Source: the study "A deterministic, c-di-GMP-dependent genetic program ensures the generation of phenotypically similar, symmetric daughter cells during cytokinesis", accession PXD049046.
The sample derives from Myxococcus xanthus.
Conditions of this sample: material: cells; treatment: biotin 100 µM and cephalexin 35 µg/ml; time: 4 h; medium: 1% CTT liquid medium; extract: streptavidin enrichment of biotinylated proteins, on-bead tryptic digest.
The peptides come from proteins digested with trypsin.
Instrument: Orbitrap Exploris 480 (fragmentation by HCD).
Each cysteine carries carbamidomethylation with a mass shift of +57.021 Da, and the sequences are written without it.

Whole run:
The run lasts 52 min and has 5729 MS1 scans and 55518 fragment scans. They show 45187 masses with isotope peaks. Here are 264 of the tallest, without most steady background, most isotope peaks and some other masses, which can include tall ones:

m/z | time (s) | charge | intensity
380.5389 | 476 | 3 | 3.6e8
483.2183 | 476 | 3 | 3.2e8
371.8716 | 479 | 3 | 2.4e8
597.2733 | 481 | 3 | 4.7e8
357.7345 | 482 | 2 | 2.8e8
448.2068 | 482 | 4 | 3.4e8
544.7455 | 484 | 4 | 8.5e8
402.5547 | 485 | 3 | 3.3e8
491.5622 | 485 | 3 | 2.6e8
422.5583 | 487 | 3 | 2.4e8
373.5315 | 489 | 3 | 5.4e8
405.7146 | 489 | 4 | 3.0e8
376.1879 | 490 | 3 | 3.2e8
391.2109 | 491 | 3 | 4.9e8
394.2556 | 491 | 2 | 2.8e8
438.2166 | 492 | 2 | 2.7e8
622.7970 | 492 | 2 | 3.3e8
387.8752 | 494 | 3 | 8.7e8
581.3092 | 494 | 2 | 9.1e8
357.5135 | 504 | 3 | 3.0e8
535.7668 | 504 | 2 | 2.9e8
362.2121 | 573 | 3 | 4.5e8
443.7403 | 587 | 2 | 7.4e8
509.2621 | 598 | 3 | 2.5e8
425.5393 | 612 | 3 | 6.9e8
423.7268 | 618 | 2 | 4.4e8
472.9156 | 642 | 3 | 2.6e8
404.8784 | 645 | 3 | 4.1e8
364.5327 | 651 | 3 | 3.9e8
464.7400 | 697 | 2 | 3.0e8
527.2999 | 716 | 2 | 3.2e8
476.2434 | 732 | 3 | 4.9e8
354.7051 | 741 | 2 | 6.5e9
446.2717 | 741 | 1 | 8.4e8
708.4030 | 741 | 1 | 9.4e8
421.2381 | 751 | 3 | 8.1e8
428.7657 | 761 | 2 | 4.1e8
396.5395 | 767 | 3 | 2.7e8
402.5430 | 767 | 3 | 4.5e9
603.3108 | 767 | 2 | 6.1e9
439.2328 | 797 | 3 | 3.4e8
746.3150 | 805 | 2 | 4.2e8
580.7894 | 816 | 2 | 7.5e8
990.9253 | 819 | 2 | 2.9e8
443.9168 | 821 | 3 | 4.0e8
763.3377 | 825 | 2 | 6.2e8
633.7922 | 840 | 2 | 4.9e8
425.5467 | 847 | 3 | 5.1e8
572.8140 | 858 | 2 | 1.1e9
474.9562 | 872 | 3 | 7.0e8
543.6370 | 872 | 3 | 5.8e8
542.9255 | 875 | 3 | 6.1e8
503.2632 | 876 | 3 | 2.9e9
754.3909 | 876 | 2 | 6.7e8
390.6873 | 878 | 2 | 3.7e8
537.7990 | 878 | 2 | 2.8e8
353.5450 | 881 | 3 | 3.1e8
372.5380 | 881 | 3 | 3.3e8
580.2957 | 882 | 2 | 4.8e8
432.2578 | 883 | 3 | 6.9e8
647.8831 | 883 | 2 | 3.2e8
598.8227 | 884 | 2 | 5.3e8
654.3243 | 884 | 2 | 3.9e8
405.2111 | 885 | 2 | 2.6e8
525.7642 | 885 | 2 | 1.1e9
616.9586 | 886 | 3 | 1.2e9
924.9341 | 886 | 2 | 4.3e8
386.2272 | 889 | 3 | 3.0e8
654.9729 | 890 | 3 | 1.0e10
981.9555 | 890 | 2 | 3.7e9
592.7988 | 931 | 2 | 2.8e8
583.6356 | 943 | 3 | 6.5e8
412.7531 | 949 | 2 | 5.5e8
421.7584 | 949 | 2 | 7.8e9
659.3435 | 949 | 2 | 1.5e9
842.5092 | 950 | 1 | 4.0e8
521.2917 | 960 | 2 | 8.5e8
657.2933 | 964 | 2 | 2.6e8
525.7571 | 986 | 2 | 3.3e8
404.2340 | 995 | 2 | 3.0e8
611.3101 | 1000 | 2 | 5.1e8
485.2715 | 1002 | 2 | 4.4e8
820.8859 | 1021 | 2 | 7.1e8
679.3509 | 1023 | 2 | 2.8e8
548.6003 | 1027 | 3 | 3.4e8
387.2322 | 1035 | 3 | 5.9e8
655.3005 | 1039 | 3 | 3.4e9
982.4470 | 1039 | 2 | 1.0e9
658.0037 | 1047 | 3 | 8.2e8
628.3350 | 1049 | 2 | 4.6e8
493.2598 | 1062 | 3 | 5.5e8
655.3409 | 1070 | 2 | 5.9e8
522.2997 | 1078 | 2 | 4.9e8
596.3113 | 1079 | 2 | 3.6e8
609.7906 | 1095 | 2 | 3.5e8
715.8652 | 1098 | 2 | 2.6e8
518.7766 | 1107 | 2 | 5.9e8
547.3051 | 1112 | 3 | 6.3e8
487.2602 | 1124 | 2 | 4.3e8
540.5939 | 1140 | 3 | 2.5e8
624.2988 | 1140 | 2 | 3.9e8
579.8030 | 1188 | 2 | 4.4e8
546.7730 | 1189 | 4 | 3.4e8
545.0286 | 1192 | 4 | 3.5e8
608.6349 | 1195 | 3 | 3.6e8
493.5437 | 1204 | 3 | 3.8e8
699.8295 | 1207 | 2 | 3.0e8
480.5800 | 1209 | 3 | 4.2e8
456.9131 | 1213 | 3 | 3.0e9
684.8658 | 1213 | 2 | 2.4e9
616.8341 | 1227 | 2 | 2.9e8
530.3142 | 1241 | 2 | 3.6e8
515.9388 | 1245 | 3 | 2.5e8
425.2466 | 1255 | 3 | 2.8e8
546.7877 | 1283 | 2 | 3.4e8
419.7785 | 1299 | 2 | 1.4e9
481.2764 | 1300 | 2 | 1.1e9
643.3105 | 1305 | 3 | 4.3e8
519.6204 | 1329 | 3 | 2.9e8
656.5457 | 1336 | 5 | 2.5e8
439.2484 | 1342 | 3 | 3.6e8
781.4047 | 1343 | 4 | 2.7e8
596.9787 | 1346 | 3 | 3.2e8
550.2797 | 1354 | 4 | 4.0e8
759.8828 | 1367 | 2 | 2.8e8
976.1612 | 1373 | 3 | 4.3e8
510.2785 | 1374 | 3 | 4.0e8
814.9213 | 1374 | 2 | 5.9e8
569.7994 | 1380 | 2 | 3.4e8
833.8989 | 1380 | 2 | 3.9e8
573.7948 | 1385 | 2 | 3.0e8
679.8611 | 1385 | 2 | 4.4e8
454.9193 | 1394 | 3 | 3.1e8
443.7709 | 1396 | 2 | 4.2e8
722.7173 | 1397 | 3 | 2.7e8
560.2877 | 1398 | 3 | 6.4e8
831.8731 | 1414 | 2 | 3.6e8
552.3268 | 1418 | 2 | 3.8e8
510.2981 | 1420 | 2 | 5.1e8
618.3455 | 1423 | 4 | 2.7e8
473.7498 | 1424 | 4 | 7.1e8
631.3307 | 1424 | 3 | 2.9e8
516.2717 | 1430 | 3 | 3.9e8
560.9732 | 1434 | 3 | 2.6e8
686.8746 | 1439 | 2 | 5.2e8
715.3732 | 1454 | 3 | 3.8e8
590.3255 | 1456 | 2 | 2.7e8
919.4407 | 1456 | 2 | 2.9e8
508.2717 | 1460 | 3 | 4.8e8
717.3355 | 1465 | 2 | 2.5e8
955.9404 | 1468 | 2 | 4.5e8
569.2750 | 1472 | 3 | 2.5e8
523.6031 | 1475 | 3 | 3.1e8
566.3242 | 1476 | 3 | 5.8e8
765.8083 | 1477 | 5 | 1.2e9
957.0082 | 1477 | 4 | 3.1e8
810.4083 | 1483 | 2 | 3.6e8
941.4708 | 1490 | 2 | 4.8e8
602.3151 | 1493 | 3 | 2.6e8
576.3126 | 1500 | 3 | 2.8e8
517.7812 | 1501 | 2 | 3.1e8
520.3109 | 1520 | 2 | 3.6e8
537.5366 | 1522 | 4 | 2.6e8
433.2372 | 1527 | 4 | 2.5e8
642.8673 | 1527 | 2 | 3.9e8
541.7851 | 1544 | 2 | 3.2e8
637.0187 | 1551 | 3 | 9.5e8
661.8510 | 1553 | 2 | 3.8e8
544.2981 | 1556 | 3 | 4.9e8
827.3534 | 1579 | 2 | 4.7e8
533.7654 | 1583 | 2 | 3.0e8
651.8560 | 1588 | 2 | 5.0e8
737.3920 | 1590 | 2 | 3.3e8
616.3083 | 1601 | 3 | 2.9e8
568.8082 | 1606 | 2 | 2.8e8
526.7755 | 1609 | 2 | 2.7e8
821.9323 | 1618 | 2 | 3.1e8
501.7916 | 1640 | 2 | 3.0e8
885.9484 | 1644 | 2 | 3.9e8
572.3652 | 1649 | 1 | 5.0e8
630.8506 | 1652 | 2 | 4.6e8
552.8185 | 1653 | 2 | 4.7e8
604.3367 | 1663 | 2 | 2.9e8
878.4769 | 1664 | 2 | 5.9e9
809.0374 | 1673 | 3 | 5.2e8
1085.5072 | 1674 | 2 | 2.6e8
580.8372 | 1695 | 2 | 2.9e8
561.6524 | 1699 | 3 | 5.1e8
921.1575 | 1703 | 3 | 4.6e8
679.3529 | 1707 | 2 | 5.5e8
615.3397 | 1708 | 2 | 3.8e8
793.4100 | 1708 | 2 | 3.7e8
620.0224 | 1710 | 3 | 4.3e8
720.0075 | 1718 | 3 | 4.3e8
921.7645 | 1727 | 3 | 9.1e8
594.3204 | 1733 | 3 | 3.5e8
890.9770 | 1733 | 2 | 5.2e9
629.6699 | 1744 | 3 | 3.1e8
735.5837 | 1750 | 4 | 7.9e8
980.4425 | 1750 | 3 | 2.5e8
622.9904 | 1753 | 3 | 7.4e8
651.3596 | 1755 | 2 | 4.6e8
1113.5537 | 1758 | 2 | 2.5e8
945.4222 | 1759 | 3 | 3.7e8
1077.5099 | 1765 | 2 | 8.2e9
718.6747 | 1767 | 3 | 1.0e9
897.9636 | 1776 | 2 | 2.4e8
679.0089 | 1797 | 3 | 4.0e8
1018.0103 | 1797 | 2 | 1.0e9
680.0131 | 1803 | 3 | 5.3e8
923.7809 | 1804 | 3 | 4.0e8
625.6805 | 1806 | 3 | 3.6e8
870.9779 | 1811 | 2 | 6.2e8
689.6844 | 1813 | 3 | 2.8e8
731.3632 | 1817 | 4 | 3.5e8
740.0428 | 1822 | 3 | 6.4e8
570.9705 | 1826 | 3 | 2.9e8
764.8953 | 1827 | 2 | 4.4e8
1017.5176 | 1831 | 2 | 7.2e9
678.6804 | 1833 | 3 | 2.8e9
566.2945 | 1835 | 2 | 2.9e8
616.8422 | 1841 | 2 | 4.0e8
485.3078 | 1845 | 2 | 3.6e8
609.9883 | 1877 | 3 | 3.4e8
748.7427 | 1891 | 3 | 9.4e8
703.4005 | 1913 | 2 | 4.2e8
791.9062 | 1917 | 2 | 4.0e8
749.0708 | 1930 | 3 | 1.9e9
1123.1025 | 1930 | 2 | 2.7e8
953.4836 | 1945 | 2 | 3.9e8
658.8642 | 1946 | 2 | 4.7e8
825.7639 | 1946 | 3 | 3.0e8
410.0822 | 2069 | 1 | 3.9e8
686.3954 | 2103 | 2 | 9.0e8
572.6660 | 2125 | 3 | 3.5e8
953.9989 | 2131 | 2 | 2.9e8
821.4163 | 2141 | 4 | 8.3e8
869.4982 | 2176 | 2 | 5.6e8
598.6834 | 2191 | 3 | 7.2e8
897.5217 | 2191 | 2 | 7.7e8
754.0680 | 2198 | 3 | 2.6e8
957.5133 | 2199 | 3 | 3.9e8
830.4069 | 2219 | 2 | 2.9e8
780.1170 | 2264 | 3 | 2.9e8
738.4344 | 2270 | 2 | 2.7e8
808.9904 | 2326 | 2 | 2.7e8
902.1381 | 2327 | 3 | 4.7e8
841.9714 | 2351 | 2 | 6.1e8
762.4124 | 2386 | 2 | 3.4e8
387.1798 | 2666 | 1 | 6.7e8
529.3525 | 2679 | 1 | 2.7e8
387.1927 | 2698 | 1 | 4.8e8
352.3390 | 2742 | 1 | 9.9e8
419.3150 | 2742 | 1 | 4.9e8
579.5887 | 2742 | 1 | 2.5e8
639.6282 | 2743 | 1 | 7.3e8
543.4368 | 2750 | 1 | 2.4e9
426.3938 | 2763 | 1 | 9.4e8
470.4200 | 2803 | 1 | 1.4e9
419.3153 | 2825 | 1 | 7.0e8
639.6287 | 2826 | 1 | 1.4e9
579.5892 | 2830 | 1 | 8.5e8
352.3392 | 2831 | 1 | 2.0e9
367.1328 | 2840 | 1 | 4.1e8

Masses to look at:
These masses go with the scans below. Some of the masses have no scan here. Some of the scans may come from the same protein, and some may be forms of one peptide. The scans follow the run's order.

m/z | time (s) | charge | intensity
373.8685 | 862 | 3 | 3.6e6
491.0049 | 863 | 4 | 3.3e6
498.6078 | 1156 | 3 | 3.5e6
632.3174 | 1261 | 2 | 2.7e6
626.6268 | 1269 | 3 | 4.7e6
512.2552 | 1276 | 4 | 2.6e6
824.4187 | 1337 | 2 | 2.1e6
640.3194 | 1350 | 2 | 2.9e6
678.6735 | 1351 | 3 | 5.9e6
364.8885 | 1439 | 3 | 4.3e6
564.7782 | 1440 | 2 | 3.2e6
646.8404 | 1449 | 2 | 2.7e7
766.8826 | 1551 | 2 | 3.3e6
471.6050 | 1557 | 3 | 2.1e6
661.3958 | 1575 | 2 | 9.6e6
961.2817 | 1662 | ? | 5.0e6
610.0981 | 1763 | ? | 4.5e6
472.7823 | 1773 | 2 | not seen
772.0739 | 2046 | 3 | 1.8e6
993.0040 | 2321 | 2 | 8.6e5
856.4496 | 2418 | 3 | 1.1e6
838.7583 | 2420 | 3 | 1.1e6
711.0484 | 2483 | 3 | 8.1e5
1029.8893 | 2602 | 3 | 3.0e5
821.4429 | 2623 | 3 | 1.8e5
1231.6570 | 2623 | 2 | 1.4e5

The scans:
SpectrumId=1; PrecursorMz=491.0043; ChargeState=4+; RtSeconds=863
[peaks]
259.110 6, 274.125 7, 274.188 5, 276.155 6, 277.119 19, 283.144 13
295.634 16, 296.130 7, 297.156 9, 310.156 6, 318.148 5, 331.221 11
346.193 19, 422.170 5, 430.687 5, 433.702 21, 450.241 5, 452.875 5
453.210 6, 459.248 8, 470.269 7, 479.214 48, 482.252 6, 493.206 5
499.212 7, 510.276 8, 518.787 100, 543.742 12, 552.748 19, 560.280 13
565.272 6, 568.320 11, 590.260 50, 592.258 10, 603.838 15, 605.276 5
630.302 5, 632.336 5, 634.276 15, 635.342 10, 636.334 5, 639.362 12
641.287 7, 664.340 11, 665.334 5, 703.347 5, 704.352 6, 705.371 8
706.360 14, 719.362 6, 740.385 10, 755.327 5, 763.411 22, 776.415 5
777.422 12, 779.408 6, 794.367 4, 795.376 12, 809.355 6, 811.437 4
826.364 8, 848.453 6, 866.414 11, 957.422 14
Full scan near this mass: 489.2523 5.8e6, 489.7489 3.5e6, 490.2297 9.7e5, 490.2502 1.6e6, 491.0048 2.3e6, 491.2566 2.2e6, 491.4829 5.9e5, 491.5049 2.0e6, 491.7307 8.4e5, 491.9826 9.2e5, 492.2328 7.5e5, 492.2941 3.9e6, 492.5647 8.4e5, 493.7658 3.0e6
Candidate sequences:
- NAPAQSDAAVPALTHADRR - 90%
Labelled peaks:
283.144	b3
297.156	internal PAQ
331.221	y2
346.193	y9 3+
470.269	y8 2+
499.212	internal PAQSD
510.276	y9-NH3 2+
518.787	y9 2+
568.320	y10 2+
603.838	y11 2+
636.334	y5-H2O
639.362	y12 2+
740.385	y14 2+
755.327	b8
809.355	b9-NH3
826.364	b9
Another precursor seems to contribute: EFIPACDK (2+, m/z 490.23): b2 277.119, y3 422.170, y4 493.206, y5 590.260, y6 703.347

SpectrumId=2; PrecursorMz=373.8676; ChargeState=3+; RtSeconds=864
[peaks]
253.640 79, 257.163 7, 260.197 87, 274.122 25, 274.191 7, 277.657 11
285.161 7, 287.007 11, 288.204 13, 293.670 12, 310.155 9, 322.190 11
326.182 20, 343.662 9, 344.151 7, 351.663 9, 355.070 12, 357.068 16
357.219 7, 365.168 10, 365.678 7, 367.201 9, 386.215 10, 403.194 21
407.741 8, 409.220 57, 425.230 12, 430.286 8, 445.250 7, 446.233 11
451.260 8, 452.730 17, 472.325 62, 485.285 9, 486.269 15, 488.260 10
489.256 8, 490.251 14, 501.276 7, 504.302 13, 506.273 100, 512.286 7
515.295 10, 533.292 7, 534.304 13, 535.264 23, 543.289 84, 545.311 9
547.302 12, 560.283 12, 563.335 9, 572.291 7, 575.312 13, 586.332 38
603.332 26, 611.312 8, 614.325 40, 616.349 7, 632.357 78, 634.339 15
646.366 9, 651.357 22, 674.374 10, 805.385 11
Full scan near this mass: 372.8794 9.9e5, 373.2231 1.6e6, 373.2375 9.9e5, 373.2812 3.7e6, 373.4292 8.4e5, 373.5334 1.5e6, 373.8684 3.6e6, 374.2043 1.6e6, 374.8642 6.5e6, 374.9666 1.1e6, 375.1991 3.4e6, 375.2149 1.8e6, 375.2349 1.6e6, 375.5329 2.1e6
Candidate sequences:
- SRLEGAPSFR - 99%
Labelled peaks:
253.640	y4 2+
322.190	y2
357.219	b3
409.220	y3
486.269	b4
488.260	y4-H2O
506.273	y4
515.295	a5
543.289	b5
560.283	y5-NH3
586.332	a6
614.325	b6
634.339	y6

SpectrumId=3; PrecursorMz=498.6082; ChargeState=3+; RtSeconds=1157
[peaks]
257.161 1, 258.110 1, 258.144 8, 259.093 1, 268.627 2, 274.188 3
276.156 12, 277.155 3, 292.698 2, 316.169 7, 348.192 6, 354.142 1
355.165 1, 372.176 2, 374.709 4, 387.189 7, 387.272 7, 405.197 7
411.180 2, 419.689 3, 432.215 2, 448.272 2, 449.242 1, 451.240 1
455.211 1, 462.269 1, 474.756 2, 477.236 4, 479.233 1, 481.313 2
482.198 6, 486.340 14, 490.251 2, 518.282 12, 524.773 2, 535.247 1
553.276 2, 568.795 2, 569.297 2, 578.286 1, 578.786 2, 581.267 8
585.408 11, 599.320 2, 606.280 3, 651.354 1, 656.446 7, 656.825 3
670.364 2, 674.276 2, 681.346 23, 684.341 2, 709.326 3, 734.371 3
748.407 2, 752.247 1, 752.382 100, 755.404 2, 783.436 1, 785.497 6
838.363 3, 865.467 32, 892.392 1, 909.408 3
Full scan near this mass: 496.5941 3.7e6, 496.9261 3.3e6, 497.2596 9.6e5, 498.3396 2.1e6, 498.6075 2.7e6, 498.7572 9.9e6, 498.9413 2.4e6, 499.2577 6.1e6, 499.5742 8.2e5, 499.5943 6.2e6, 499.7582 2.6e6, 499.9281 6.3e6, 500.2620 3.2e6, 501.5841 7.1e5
Candidate sequences:
- THDQVQEAVVLVR - 99%
Labelled peaks:
257.161	y2-NH3
274.188	y2
354.142	b3
355.165	b6 2+
387.272	y3
411.180	b7-NH3 2+
419.689	b7 2+
448.272	y8-H2O 2+
455.211	b8 2+
482.198	b4
486.340	y4
553.276	a5
581.267	b5
585.408	y5
651.354	b12-H2O 2+
656.446	y6
709.326	b6
785.497	y7
838.363	b7
892.392	b8-NH3
909.408	b8
Another precursor seems to contribute: MLAYLEEK (2+, m/z 498.76): y2 276.156, b3 316.169, y3 405.197, b4 479.233, y4 518.282, y5 681.346, y6 752.382, y7 865.467

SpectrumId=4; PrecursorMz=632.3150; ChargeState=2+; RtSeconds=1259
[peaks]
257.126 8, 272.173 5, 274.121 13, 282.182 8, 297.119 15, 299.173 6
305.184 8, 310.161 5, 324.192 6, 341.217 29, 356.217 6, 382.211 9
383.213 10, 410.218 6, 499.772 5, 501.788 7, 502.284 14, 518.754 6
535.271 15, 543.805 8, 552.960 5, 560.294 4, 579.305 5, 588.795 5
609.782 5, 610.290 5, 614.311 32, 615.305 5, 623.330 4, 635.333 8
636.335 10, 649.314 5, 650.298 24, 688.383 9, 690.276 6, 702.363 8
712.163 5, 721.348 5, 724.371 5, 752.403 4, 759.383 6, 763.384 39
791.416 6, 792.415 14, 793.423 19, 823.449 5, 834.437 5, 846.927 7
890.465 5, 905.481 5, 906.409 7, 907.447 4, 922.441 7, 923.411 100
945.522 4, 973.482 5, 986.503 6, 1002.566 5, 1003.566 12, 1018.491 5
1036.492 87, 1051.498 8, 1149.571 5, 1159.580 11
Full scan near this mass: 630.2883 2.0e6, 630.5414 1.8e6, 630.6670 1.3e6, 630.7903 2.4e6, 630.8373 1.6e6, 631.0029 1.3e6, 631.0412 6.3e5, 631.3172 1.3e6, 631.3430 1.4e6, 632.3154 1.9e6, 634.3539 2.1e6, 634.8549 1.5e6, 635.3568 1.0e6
Candidate sequences:
- NLLCLDTEASK - 99%
Labelled peaks:
274.121	internal LC
305.184	y3
324.192	b3-NH3
341.217	b3
518.754	y9 2+
535.271	y5
650.298	y6
763.384	y7
923.411	y8
1018.491	y9-H2O
1036.492	y9
1149.571	y10

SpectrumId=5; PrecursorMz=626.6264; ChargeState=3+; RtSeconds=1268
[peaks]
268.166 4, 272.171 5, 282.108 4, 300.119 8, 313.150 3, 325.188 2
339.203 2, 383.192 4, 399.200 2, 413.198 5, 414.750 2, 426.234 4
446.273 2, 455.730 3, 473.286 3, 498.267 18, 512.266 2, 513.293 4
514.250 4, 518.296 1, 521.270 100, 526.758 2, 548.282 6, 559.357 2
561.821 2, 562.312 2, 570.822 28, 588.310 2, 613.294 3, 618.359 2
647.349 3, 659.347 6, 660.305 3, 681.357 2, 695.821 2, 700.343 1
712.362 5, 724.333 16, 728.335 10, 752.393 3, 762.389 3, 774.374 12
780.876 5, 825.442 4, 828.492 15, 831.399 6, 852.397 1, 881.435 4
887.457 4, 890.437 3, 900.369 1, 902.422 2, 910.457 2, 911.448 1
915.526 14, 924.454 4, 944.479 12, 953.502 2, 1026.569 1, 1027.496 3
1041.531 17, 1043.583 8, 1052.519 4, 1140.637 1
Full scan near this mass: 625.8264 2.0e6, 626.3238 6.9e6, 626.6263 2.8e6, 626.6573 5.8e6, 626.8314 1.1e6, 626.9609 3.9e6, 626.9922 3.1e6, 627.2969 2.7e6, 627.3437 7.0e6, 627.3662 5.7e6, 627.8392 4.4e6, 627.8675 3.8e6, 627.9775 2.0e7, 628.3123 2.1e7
Candidate sequences:
- DTTLGAYEHQDVPFER - 99%
Labelled peaks:
300.119	b3-H2O
413.198	b4-H2O
514.250	y8 2+
548.282	y4
647.349	y5
660.305	y10 2+
695.821	y11 2+
724.333	y12 2+
780.876	y13 2+
831.399	y14 2+
890.437	y7
1027.496	y8
Another precursor seems to contribute: YAEHAGVPVQIVDPEPR (3+, m/z 626.32): y2 272.171, y4 498.267, y5 613.294, y6 712.362, b7 728.335, y7 825.442, b9 924.454, y8 953.502, b10 1052.519

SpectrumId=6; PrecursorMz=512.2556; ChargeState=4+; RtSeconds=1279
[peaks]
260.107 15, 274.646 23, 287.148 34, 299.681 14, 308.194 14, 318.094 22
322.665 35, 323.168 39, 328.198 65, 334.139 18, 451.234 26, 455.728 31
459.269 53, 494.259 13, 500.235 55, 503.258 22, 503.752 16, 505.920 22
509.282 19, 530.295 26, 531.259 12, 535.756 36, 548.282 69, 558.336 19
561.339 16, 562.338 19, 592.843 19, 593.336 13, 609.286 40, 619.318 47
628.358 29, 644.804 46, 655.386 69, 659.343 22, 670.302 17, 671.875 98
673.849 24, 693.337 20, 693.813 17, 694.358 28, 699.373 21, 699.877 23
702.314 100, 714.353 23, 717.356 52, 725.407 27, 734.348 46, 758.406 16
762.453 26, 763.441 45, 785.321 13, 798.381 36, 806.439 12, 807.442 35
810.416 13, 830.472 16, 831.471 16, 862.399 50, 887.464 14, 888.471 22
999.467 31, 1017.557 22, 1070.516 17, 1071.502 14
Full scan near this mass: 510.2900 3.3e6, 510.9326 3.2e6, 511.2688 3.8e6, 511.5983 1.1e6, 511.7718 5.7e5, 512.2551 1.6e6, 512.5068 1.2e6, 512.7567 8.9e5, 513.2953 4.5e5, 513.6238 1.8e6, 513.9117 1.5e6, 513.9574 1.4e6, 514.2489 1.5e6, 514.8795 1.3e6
Candidate sequences:
- VKSQSLDAFAHQDAPFER - 99%
Labelled peaks:
274.646	y4 2+
334.139	internal DAF
451.234	y3
500.235	y8 2+
530.295	b5
531.259	y4-NH3
535.756	y9 2+
548.282	y4
609.286	y10 2+
619.318	y5
644.804	y11 2+
693.813	y12-NH3 2+
702.314	y12 2+
714.353	b13 2+
734.348	y6
758.406	b7
798.381	b15 2+
862.399	y7
999.467	y8
1070.516	y9

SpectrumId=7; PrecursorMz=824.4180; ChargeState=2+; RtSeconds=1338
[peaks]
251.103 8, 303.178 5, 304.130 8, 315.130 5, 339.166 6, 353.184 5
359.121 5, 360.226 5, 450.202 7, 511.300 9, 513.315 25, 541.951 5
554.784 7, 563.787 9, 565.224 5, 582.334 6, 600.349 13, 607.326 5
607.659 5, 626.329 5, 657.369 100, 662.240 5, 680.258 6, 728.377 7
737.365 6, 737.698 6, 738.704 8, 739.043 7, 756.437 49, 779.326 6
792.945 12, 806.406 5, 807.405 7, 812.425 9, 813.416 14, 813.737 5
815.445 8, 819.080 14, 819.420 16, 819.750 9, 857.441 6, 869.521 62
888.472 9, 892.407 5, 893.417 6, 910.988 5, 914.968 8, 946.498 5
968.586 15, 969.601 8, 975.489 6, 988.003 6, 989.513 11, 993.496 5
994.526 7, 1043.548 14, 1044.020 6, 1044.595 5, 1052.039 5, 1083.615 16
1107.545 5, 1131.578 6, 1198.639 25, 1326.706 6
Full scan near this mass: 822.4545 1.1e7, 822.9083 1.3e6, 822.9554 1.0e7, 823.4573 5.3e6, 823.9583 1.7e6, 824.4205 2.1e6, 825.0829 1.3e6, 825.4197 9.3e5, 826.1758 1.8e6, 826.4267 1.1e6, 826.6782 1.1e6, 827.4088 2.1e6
Candidate sequences:
- YSAQDDVLVGSPIAGR - 99%
Labelled peaks:
251.103	b2
303.178	y3
304.130	b3-H2O
315.130	internal AQD
359.121	internal QDD
450.202	b4
513.315	y5
565.224	b5
582.334	y6-H2O
600.349	y6
657.369	y7
662.240	b6-H2O
680.258	b6
756.437	y8
779.326	b7
869.521	y9
892.407	b8
893.417	b8 isotope
968.586	y10
1083.615	y11
1198.639	y12
1326.706	y13

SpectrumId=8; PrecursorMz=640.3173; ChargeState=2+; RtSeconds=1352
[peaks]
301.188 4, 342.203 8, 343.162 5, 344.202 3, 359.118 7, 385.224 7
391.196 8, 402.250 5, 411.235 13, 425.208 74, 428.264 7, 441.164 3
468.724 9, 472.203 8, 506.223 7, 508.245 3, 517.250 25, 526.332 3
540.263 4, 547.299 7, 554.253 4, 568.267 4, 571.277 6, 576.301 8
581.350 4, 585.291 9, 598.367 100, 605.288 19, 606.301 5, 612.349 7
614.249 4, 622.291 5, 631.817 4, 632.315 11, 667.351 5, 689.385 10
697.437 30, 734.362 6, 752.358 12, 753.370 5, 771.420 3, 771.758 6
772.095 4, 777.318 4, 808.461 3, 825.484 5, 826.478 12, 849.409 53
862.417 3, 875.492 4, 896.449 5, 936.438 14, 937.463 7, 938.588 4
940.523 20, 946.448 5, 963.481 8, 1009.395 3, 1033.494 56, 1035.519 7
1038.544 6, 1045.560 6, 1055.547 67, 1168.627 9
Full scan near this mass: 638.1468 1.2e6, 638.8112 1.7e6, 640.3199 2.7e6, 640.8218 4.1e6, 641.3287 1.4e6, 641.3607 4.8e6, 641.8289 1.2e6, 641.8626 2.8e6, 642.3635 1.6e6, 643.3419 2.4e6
Candidate sequences:
- FVPSPFVDSER - 99%
Labelled peaks:
391.196	y3
425.208	y7 2+
468.724	y8 2+
506.223	y4
508.245	y9-H2O 2+
517.250	y9 2+
605.288	y5
752.358	y6
849.409	y7
936.438	y8
1033.494	y9

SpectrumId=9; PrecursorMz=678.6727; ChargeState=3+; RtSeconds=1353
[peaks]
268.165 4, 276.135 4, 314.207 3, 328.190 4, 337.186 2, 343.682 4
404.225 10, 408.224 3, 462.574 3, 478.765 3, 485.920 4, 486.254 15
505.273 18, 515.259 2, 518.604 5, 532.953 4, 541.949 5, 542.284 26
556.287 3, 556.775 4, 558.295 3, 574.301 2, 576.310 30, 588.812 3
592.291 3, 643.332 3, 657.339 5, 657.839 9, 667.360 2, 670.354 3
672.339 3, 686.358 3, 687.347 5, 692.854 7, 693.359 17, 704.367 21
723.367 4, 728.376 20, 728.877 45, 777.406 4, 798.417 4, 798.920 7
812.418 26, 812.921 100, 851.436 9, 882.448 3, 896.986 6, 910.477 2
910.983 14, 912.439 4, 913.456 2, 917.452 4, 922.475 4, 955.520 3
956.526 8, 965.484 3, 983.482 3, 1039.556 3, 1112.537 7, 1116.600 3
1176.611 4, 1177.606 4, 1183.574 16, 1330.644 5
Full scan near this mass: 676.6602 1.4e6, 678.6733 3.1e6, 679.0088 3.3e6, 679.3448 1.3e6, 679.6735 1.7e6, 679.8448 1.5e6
Candidate sequences:
- SLLAMHAGTTEAFQATGATR - 99%
Labelled peaks:
314.207	b3
343.682	y7-H2O 2+
404.225	y4
505.273	y5
556.775	b11 2+
558.295	y6-H2O
576.310	y6
592.291	b12 2+
686.358	y7-H2O
687.347	y7-NH3
704.367	y7
851.436	y8
882.448	b9
917.452	y18 2+
922.475	y9
965.484	b10-H2O
1112.537	b11
1183.574	b12
1330.644	b13

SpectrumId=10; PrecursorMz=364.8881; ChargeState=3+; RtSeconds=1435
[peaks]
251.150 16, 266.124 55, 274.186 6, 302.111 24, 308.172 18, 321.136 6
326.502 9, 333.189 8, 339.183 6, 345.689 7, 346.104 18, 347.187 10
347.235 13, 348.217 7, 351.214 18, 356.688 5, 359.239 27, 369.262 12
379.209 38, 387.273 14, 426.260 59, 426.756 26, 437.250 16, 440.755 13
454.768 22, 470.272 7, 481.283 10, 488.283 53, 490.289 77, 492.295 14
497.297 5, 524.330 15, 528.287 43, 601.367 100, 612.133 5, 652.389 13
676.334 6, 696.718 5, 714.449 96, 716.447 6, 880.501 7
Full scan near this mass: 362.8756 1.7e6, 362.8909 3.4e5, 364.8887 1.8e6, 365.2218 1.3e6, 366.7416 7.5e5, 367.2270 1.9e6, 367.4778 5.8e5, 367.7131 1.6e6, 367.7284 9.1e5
Candidate sequences:
- LAGHLIELAR - 99%
Labelled peaks:
251.150	internal HL
266.124	internal AGH
308.172	internal GHL
351.214	a4
359.239	y3
379.209	b4
426.260	y7 2+
454.768	y8 2+
470.272	y4-H2O
481.283	y9-H2O 2+
488.283	y4
490.289	y9 2+
492.295	b5
601.367	y5
714.449	y6
Another precursor seems to contribute: VIDLQHLVR (3+, m/z 364.89): y2 274.186, y3 387.273, y4 524.330, y5 652.389, y7 880.501

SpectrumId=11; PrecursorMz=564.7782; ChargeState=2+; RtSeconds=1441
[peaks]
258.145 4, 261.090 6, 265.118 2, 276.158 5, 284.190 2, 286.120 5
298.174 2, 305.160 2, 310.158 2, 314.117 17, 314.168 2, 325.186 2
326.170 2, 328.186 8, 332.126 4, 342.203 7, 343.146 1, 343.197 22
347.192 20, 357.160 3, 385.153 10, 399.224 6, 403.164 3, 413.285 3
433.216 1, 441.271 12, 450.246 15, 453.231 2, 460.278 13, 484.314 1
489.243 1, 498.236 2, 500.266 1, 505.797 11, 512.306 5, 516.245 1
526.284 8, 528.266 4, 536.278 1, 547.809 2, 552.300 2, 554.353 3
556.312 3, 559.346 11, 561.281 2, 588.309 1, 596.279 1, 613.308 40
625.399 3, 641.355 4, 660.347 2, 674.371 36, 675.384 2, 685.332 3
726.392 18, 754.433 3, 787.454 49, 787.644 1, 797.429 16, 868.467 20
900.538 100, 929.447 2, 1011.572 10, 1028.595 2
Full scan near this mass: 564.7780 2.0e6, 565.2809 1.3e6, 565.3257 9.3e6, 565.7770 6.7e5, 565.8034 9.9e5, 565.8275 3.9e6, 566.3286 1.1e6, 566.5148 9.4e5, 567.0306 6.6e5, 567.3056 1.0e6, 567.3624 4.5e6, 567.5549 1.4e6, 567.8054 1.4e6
Candidate sequences:
- EMAAIYGAFR - 99%
Labelled peaks:
261.090	b2
305.160	y2-NH3
314.117	b3-H2O
332.126	b3
385.153	b4-H2O
403.164	b4
433.216	y4-NH3
450.246	y4
498.236	b5-H2O
516.245	b5
596.279	y5-NH3
613.308	y5
726.392	y6
797.429	y7
868.467	y8

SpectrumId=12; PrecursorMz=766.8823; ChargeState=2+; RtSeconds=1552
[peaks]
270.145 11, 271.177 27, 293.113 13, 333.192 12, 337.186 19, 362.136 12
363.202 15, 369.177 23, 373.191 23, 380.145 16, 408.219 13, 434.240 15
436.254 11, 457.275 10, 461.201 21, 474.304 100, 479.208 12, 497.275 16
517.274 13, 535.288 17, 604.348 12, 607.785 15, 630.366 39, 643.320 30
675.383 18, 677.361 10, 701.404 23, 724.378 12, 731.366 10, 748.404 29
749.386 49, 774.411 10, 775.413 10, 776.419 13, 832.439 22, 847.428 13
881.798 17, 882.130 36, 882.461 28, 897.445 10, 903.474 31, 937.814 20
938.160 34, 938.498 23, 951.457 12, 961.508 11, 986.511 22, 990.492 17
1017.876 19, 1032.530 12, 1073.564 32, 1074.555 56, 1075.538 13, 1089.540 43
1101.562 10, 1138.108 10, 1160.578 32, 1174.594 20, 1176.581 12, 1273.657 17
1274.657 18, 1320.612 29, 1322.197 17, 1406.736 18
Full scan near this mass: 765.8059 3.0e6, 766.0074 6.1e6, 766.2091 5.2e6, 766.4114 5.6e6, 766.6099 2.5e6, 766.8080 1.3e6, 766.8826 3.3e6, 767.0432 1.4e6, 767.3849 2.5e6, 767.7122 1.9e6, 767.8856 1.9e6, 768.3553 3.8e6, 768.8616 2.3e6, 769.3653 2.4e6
Candidate sequences:
- IVCAGEAMAPSLWK - 99%
Labelled peaks:
333.192	y2
373.191	b3
630.366	y5
701.404	y6
832.439	y7
903.474	y8
1032.530	y9
1089.540	y10
1160.578	y11
1320.612	y12
Another precursor seems to contribute: VAAPPPAATPAAPAPAAEKPVEKPGHQVTSPFVGTFYR (5+, m/z 765.81): b5 436.254, b7 604.348, y5 643.320, b8 675.383, y8 986.511, y10 1174.594, y11 1273.657

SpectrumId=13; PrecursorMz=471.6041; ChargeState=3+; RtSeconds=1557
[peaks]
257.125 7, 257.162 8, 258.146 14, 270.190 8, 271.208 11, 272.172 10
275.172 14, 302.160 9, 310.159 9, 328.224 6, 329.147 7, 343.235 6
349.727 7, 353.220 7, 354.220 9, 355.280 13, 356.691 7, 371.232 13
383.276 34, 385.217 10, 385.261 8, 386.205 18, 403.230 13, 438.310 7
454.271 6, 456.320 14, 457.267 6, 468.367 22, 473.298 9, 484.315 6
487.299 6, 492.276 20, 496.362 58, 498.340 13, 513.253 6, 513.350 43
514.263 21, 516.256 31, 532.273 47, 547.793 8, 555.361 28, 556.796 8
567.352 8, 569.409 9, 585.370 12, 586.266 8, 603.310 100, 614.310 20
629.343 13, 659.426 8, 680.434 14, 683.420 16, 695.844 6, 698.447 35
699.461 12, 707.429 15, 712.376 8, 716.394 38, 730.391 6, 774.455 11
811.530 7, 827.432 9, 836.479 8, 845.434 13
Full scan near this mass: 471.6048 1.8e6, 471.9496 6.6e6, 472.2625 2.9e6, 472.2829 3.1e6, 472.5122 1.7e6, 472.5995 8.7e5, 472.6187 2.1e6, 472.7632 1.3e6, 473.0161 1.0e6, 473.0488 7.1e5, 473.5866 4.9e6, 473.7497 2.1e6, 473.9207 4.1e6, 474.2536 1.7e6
Candidate sequences:
- RPFDLTQGPLLR - 90%
Labelled peaks:
356.691	b6-H2O 2+
498.340	y4
516.256	b4
555.361	y5
629.343	b5
683.420	y6
712.376	b6-H2O
730.391	b6
Another precursor seems to contribute: RILLYDEFEGHPLRK (4+, m/z 472.26): b3 383.276, b4 496.362, y4 513.350, b5 659.426, y6 707.429, b6 774.455, y7 836.479

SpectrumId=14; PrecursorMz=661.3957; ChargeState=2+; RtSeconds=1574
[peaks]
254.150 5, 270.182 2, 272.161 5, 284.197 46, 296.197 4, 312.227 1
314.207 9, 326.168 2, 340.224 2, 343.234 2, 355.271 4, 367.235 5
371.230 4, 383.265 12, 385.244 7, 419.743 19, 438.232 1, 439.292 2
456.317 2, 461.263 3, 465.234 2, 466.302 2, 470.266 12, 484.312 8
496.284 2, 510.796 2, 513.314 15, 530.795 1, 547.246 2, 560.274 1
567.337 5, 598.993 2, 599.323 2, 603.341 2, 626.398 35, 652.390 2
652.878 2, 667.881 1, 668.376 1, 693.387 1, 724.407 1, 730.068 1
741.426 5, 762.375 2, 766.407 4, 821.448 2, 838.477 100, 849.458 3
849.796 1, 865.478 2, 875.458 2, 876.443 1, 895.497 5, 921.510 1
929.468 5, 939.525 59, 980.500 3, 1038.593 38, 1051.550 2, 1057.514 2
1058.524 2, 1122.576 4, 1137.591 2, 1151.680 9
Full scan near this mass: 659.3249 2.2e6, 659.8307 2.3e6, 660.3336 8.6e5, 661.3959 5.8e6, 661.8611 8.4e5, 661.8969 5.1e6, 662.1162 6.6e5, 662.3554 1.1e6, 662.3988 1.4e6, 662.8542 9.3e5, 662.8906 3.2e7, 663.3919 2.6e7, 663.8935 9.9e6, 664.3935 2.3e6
Candidate sequences:
- AVIVTPDLPLQR - 99%
Labelled peaks:
284.197	b3
296.197	internal IVT-H2O
312.227	internal VIV
314.207	internal IVT
326.168	internal PDL
355.271	a4
383.265	b4
419.743	y7 2+
456.317	a5
461.263	y8-H2O 2+
466.302	b5-H2O
470.266	y8 2+
484.312	b5
496.284	y4-NH3
510.796	y9-H2O 2+
513.314	y4
567.337	y10-H2O 2+
626.398	y5
652.390	precursor-H2O 2+
652.878	precursor-NH3 2+
741.426	y6
821.448	y7-NH3
838.477	y7
921.510	y8-H2O
939.525	y8
1038.593	y9
1151.680	y10
Another precursor seems to contribute: VTAADVYESVIR (2+, m/z 661.85): b3 272.161, y6 766.407, y7 865.478, y8 980.500, y10 1122.576

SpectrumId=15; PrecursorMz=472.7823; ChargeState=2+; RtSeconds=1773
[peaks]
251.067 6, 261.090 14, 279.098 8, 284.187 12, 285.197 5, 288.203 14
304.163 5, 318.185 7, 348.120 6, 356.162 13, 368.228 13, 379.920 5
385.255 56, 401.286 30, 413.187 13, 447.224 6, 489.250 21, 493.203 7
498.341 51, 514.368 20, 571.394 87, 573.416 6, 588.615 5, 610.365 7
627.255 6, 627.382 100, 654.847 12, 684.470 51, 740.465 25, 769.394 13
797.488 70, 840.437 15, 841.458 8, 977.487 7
Candidate sequences:
- FGIELPLR - 99%
Labelled peaks:
288.203	y2
318.185	b3
368.228	y3-NH3
385.255	y3
447.224	b4
498.341	y4
627.382	y5
740.465	y6
797.488	y7

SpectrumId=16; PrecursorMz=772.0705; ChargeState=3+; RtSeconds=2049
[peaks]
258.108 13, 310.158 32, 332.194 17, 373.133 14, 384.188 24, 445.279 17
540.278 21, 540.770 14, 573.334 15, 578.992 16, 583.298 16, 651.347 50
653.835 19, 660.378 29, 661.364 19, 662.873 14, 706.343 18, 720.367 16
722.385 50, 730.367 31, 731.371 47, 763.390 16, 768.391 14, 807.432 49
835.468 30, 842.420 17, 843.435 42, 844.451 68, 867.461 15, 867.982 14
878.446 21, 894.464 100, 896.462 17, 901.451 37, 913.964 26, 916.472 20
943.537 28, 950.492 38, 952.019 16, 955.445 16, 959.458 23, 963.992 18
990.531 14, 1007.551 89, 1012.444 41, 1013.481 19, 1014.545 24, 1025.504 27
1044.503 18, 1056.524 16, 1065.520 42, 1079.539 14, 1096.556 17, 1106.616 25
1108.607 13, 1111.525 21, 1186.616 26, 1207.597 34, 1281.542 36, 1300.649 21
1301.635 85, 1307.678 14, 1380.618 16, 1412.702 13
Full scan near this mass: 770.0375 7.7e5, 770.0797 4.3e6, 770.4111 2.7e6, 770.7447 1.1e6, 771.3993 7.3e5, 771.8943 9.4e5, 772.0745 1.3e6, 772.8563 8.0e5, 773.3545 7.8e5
Candidate sequences:
- TPNAPAVALDEQVLSFSQLNAK isolated at M+1 - 90%
Labelled peaks:
332.194	y3
373.133	internal DEQ
384.188	b4
445.279	y4
573.334	y5
651.347	b7
660.378	y6
722.385	b8
731.371	y13-NH3 2+
807.432	y7
835.468	b9
894.464	y8
950.492	b10
990.531	y9-NH3
1007.551	y9
1079.539	b11
1106.616	y10
1207.597	b12

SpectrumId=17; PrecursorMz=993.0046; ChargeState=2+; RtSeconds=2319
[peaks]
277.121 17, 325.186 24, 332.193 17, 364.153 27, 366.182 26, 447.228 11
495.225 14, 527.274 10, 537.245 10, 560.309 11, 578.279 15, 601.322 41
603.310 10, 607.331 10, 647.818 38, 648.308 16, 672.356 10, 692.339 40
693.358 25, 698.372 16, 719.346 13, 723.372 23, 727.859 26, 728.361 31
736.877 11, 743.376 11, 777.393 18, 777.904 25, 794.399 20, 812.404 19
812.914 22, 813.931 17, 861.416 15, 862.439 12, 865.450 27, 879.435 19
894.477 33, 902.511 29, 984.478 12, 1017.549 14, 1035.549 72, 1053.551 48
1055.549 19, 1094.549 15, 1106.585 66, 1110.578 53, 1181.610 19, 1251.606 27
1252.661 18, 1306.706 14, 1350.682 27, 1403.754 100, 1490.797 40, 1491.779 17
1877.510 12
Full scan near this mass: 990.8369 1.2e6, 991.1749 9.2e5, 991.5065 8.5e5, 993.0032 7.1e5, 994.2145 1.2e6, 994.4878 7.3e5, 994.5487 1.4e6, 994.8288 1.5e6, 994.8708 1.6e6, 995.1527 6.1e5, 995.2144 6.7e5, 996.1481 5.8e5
Candidate sequences:
- AFFESPTVAGLAAYLDGQK - 99%
Labelled peaks:
332.193	y3
364.153	internal FES
366.182	b3
447.228	y4
495.225	b4
560.309	y5
723.372	y6
777.393	y7-NH3
794.399	y7
861.416	b8-H2O
865.450	y8
879.435	b8
984.478	precursor-NH3 2+
1017.549	y10-H2O
1035.549	y10
1106.585	y11
1306.706	y13
1403.754	y14
1490.797	y15

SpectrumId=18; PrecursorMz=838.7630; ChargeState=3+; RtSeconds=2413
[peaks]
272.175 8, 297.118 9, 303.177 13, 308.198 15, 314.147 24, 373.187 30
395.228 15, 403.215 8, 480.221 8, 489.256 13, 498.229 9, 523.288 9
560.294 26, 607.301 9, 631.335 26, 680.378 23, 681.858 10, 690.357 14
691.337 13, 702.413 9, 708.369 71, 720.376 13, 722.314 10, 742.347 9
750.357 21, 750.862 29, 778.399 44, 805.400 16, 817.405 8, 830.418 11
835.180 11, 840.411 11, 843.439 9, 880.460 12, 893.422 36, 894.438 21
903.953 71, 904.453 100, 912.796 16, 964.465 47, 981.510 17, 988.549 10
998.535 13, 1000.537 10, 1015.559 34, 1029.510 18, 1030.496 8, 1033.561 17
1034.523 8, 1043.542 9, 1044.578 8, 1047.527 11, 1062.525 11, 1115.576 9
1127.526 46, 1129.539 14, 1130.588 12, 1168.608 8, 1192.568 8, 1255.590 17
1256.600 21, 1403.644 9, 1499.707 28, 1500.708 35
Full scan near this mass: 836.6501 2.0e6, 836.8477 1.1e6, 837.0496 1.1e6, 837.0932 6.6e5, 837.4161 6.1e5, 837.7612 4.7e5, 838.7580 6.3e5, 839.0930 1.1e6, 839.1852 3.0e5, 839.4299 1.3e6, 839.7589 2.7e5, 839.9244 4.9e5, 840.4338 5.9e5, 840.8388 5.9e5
Candidate sequences:
- QGQPSPLPPLPFQYADFAAWQR - 90%
Labelled peaks:
297.118	b3-NH3
303.177	y2
308.198	internal PLP
314.147	b3
373.187	internal PFQ
395.228	internal PSPL
480.221	b5-H2O
489.256	y3
498.229	b5
560.294	y4
631.335	y5
680.378	a7
690.357	b7-H2O
691.337	b7-NH3
708.369	b7
722.314	internal PFQYAD
750.357	y12 2+
750.862	y12 2+ isotope
778.399	y6
893.422	y7
903.953	y15 2+
904.453	y15 2+ isotope
964.465	y8
998.535	b10-NH3
1015.559	b10
1043.542	y18-H2O 2+
1127.526	y9
1255.590	y10
1256.600	y10 isotope
1499.707	y12
1500.708	y12 isotope

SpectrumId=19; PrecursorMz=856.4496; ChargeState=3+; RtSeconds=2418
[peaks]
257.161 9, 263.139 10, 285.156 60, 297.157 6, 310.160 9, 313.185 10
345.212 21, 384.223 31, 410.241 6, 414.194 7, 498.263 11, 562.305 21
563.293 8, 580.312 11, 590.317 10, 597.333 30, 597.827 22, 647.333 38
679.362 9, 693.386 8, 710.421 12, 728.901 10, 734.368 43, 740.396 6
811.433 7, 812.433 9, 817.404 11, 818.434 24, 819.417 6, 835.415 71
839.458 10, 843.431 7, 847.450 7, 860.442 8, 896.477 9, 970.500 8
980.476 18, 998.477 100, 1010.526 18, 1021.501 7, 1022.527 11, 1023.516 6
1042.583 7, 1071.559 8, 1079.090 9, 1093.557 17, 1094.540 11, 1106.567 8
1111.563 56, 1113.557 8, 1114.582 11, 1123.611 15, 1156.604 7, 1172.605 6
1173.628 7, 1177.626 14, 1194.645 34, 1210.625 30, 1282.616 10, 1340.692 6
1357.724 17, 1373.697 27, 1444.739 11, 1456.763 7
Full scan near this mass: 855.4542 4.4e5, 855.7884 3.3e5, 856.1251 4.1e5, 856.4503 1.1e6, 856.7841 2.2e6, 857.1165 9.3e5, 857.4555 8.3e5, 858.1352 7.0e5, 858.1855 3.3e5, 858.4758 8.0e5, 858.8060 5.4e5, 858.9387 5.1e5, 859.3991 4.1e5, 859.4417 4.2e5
Candidate sequences:
- NAVVNVLGENLAYVIYTSGSTGTPK - 99%
Labelled peaks:
257.161	a3
263.139	internal YV
285.156	b3
313.185	internal VVN
345.212	y3
384.223	b4
498.263	b5
580.312	b6-NH3
590.317	y6
597.333	b6
647.333	y7
693.386	b7-NH3
710.421	b7
734.368	y8
817.404	y9-H2O
818.434	y24 3+
835.415	y9
896.477	b9
980.476	y10-H2O
998.477	y10
1010.526	b10
1093.557	y11-H2O
1094.540	y11-NH3
1106.567	b11-NH3
1111.563	y11
1123.611	b11
1177.626	b12-NH3
1194.645	b12
1210.625	y12
1340.692	b13-NH3
1357.724	b13
1373.697	y13
1444.739	y14
1456.763	b14

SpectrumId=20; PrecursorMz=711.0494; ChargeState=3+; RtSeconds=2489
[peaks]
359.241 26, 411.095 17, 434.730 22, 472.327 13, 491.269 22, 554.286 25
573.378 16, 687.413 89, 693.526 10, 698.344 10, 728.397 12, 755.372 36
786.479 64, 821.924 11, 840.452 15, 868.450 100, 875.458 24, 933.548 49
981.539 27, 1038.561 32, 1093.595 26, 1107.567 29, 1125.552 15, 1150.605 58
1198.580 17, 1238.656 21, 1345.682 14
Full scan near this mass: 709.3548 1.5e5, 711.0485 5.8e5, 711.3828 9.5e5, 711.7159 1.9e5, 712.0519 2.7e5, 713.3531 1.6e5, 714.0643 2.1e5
Candidate sequences:
- SRPEVEGLLGCFVNTLALR - 99%
Labelled peaks:
359.241	y3
434.730	b8 2+
472.327	y4
491.269	b9 2+
573.378	y5
687.413	y6
698.344	b6
755.372	b7
786.479	y7
868.450	b8
933.548	y8
981.539	b9
1038.561	b10
1093.595	y9
1150.605	y10
1198.580	b11
1345.682	b12

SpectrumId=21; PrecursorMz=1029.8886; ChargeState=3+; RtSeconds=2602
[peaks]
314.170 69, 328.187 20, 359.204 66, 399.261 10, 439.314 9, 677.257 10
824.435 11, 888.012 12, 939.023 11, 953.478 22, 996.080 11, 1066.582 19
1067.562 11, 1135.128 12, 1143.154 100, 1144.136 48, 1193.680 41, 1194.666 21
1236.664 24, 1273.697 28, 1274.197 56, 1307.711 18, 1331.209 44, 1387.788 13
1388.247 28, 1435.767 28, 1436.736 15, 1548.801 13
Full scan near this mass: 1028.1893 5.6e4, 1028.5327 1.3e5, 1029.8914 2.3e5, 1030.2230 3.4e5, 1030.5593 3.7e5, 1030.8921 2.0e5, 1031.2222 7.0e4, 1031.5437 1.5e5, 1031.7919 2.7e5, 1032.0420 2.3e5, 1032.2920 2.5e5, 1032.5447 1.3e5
Candidate sequences:
- VDVLDCTPAQLTLLLQAGLLEQTHVPSR - 90%
Labelled peaks:
314.170	b3
328.187	internal DVL
359.204	y3
824.435	y7
888.012	y16 2+
953.478	y8
1143.154	y21 2+
1193.680	y22 2+
1236.664	y11
1273.697	y23 2+
1274.197	y23 2+ isotope
1307.711	y12
1331.209	y24 2+
1435.767	y13

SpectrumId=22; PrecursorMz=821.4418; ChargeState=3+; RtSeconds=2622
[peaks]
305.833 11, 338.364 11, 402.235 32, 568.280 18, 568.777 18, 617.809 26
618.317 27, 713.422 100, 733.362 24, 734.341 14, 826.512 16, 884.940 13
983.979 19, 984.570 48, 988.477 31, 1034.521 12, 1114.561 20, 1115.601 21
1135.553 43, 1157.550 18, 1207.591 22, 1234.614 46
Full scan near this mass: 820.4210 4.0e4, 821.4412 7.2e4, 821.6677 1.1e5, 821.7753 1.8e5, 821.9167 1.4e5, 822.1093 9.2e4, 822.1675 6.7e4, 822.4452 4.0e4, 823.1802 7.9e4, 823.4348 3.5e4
Candidate sequences:
- LPEYMVPSAFVLMGTLPLTPTGK - 90%
Labelled peaks:
402.235	y4
713.422	y7
733.362	b6
826.512	y8
984.570	y10
988.477	b9
1115.601	y11
1135.553	b10
1234.614	b11

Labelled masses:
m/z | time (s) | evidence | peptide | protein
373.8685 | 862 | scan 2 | SRLEGAPSFR | Non-ribosomal peptide synthetase/polyketide synthase (Q1D5W2)
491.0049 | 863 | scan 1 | NAPAQSDAAVPALTHADRR | Non-ribosomal peptide synthetase/polyketide synthase (Q1D5W2)
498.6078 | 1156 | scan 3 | THDQVQEAVVLVR | Non-ribosomal peptide synthetase/polyketide synthase (Q1D5W2)
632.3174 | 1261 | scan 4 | NLLCLDTEASK | Non-ribosomal peptide synthetase/polyketide synthase (Q1D5W2)
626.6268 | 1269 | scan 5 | DTTLGAYEHQDVPFER | Non-ribosomal peptide synthetase/polyketide synthase (Q1D5W2)
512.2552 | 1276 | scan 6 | VKSQSLDAFAHQDAPFER | Non-ribosomal peptide synthetase/polyketide synthase (Q1D5W2)
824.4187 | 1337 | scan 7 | YSAQDDVLVGSPIAGR | Non-ribosomal peptide synthetase/polyketide synthase (Q1D5W2)
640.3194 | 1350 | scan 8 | FVPSPFVDSER | Non-ribosomal peptide synthetase/polyketide synthase (Q1D5W2)
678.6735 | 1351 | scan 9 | SLLAMHAGTTEAFQATGATR | Non-ribosomal peptide synthetase/polyketide synthase (Q1D5W2)
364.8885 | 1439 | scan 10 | LAGHLIELAR | Non-ribosomal peptide synthetase/polyketide synthase (Q1D5W2)
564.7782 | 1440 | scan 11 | EMAAIYGAFR | Non-ribosomal peptide synthetase/polyketide synthase (Q1D5W2)
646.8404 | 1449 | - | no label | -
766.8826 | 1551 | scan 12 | IVCAGEAMAPSLWK | Non-ribosomal peptide synthetase/polyketide synthase (Q1D5W2)
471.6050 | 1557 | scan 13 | RPFDLTQGPLLR | Non-ribosomal peptide synthetase/polyketide synthase (Q1D5W2)
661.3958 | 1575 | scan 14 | AVIVTPDLPLQR | Non-ribosomal peptide synthetase/polyketide synthase (Q1D5W2)
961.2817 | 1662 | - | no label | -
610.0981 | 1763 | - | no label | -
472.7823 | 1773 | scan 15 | FGIELPLR | Non-ribosomal peptide synthetase/polyketide synthase (Q1D5W2)
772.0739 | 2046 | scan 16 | TPNAPAVALDEQVLSFSQLNAK isolated at M+1 | Non-ribosomal peptide synthetase/polyketide synthase (Q1D5W2)
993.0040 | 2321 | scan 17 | AFFESPTVAGLAAYLDGQK | Non-ribosomal peptide synthetase/polyketide synthase (Q1D5W2)
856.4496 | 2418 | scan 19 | NAVVNVLGENLAYVIYTSGSTGTPK | Non-ribosomal peptide synthetase/polyketide synthase (Q1D5W2)
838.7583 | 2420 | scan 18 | QGQPSPLPPLPFQYADFAAWQR | Non-ribosomal peptide synthetase/polyketide synthase (Q1D5W2)
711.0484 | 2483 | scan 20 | SRPEVEGLLGCFVNTLALR | Non-ribosomal peptide synthetase/polyketide synthase (Q1D5W2)
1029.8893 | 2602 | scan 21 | VDVLDCTPAQLTLLLQAGLLEQTHVPSR | Non-ribosomal peptide synthetase/polyketide synthase (Q1D5W2)
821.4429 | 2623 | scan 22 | LPEYMVPSAFVLMGTLPLTPTGK | Non-ribosomal peptide synthetase/polyketide synthase (Q1D5W2)
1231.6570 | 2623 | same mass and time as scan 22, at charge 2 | LPEYMVPSAFVLMGTLPLTPTGK | Non-ribosomal peptide synthetase/polyketide synthase (Q1D5W2)

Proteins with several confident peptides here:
- Scans 1, 2, 3, 4, 5, 6, 7, 8, 9, 10, 11, 12, 13, 14, 15, 16, 17, 18, 19, 20, 21 and 22: 22 peptides of Non-ribosomal peptide synthetase/polyketide synthase (MXAN_3779, Q1D5W2). These scans cover residues 8981-9009, 9015-9032, 9114-9135, 9721-9766, 9918-9949, 10340-10350, 10358-10382, 10390-10409, 10459-10500, 10643-10655, 10691-10713, 10931-10942, 11089-11104, 11660-11670, 12213-12228 and 12371-12392 of its 14274 residues.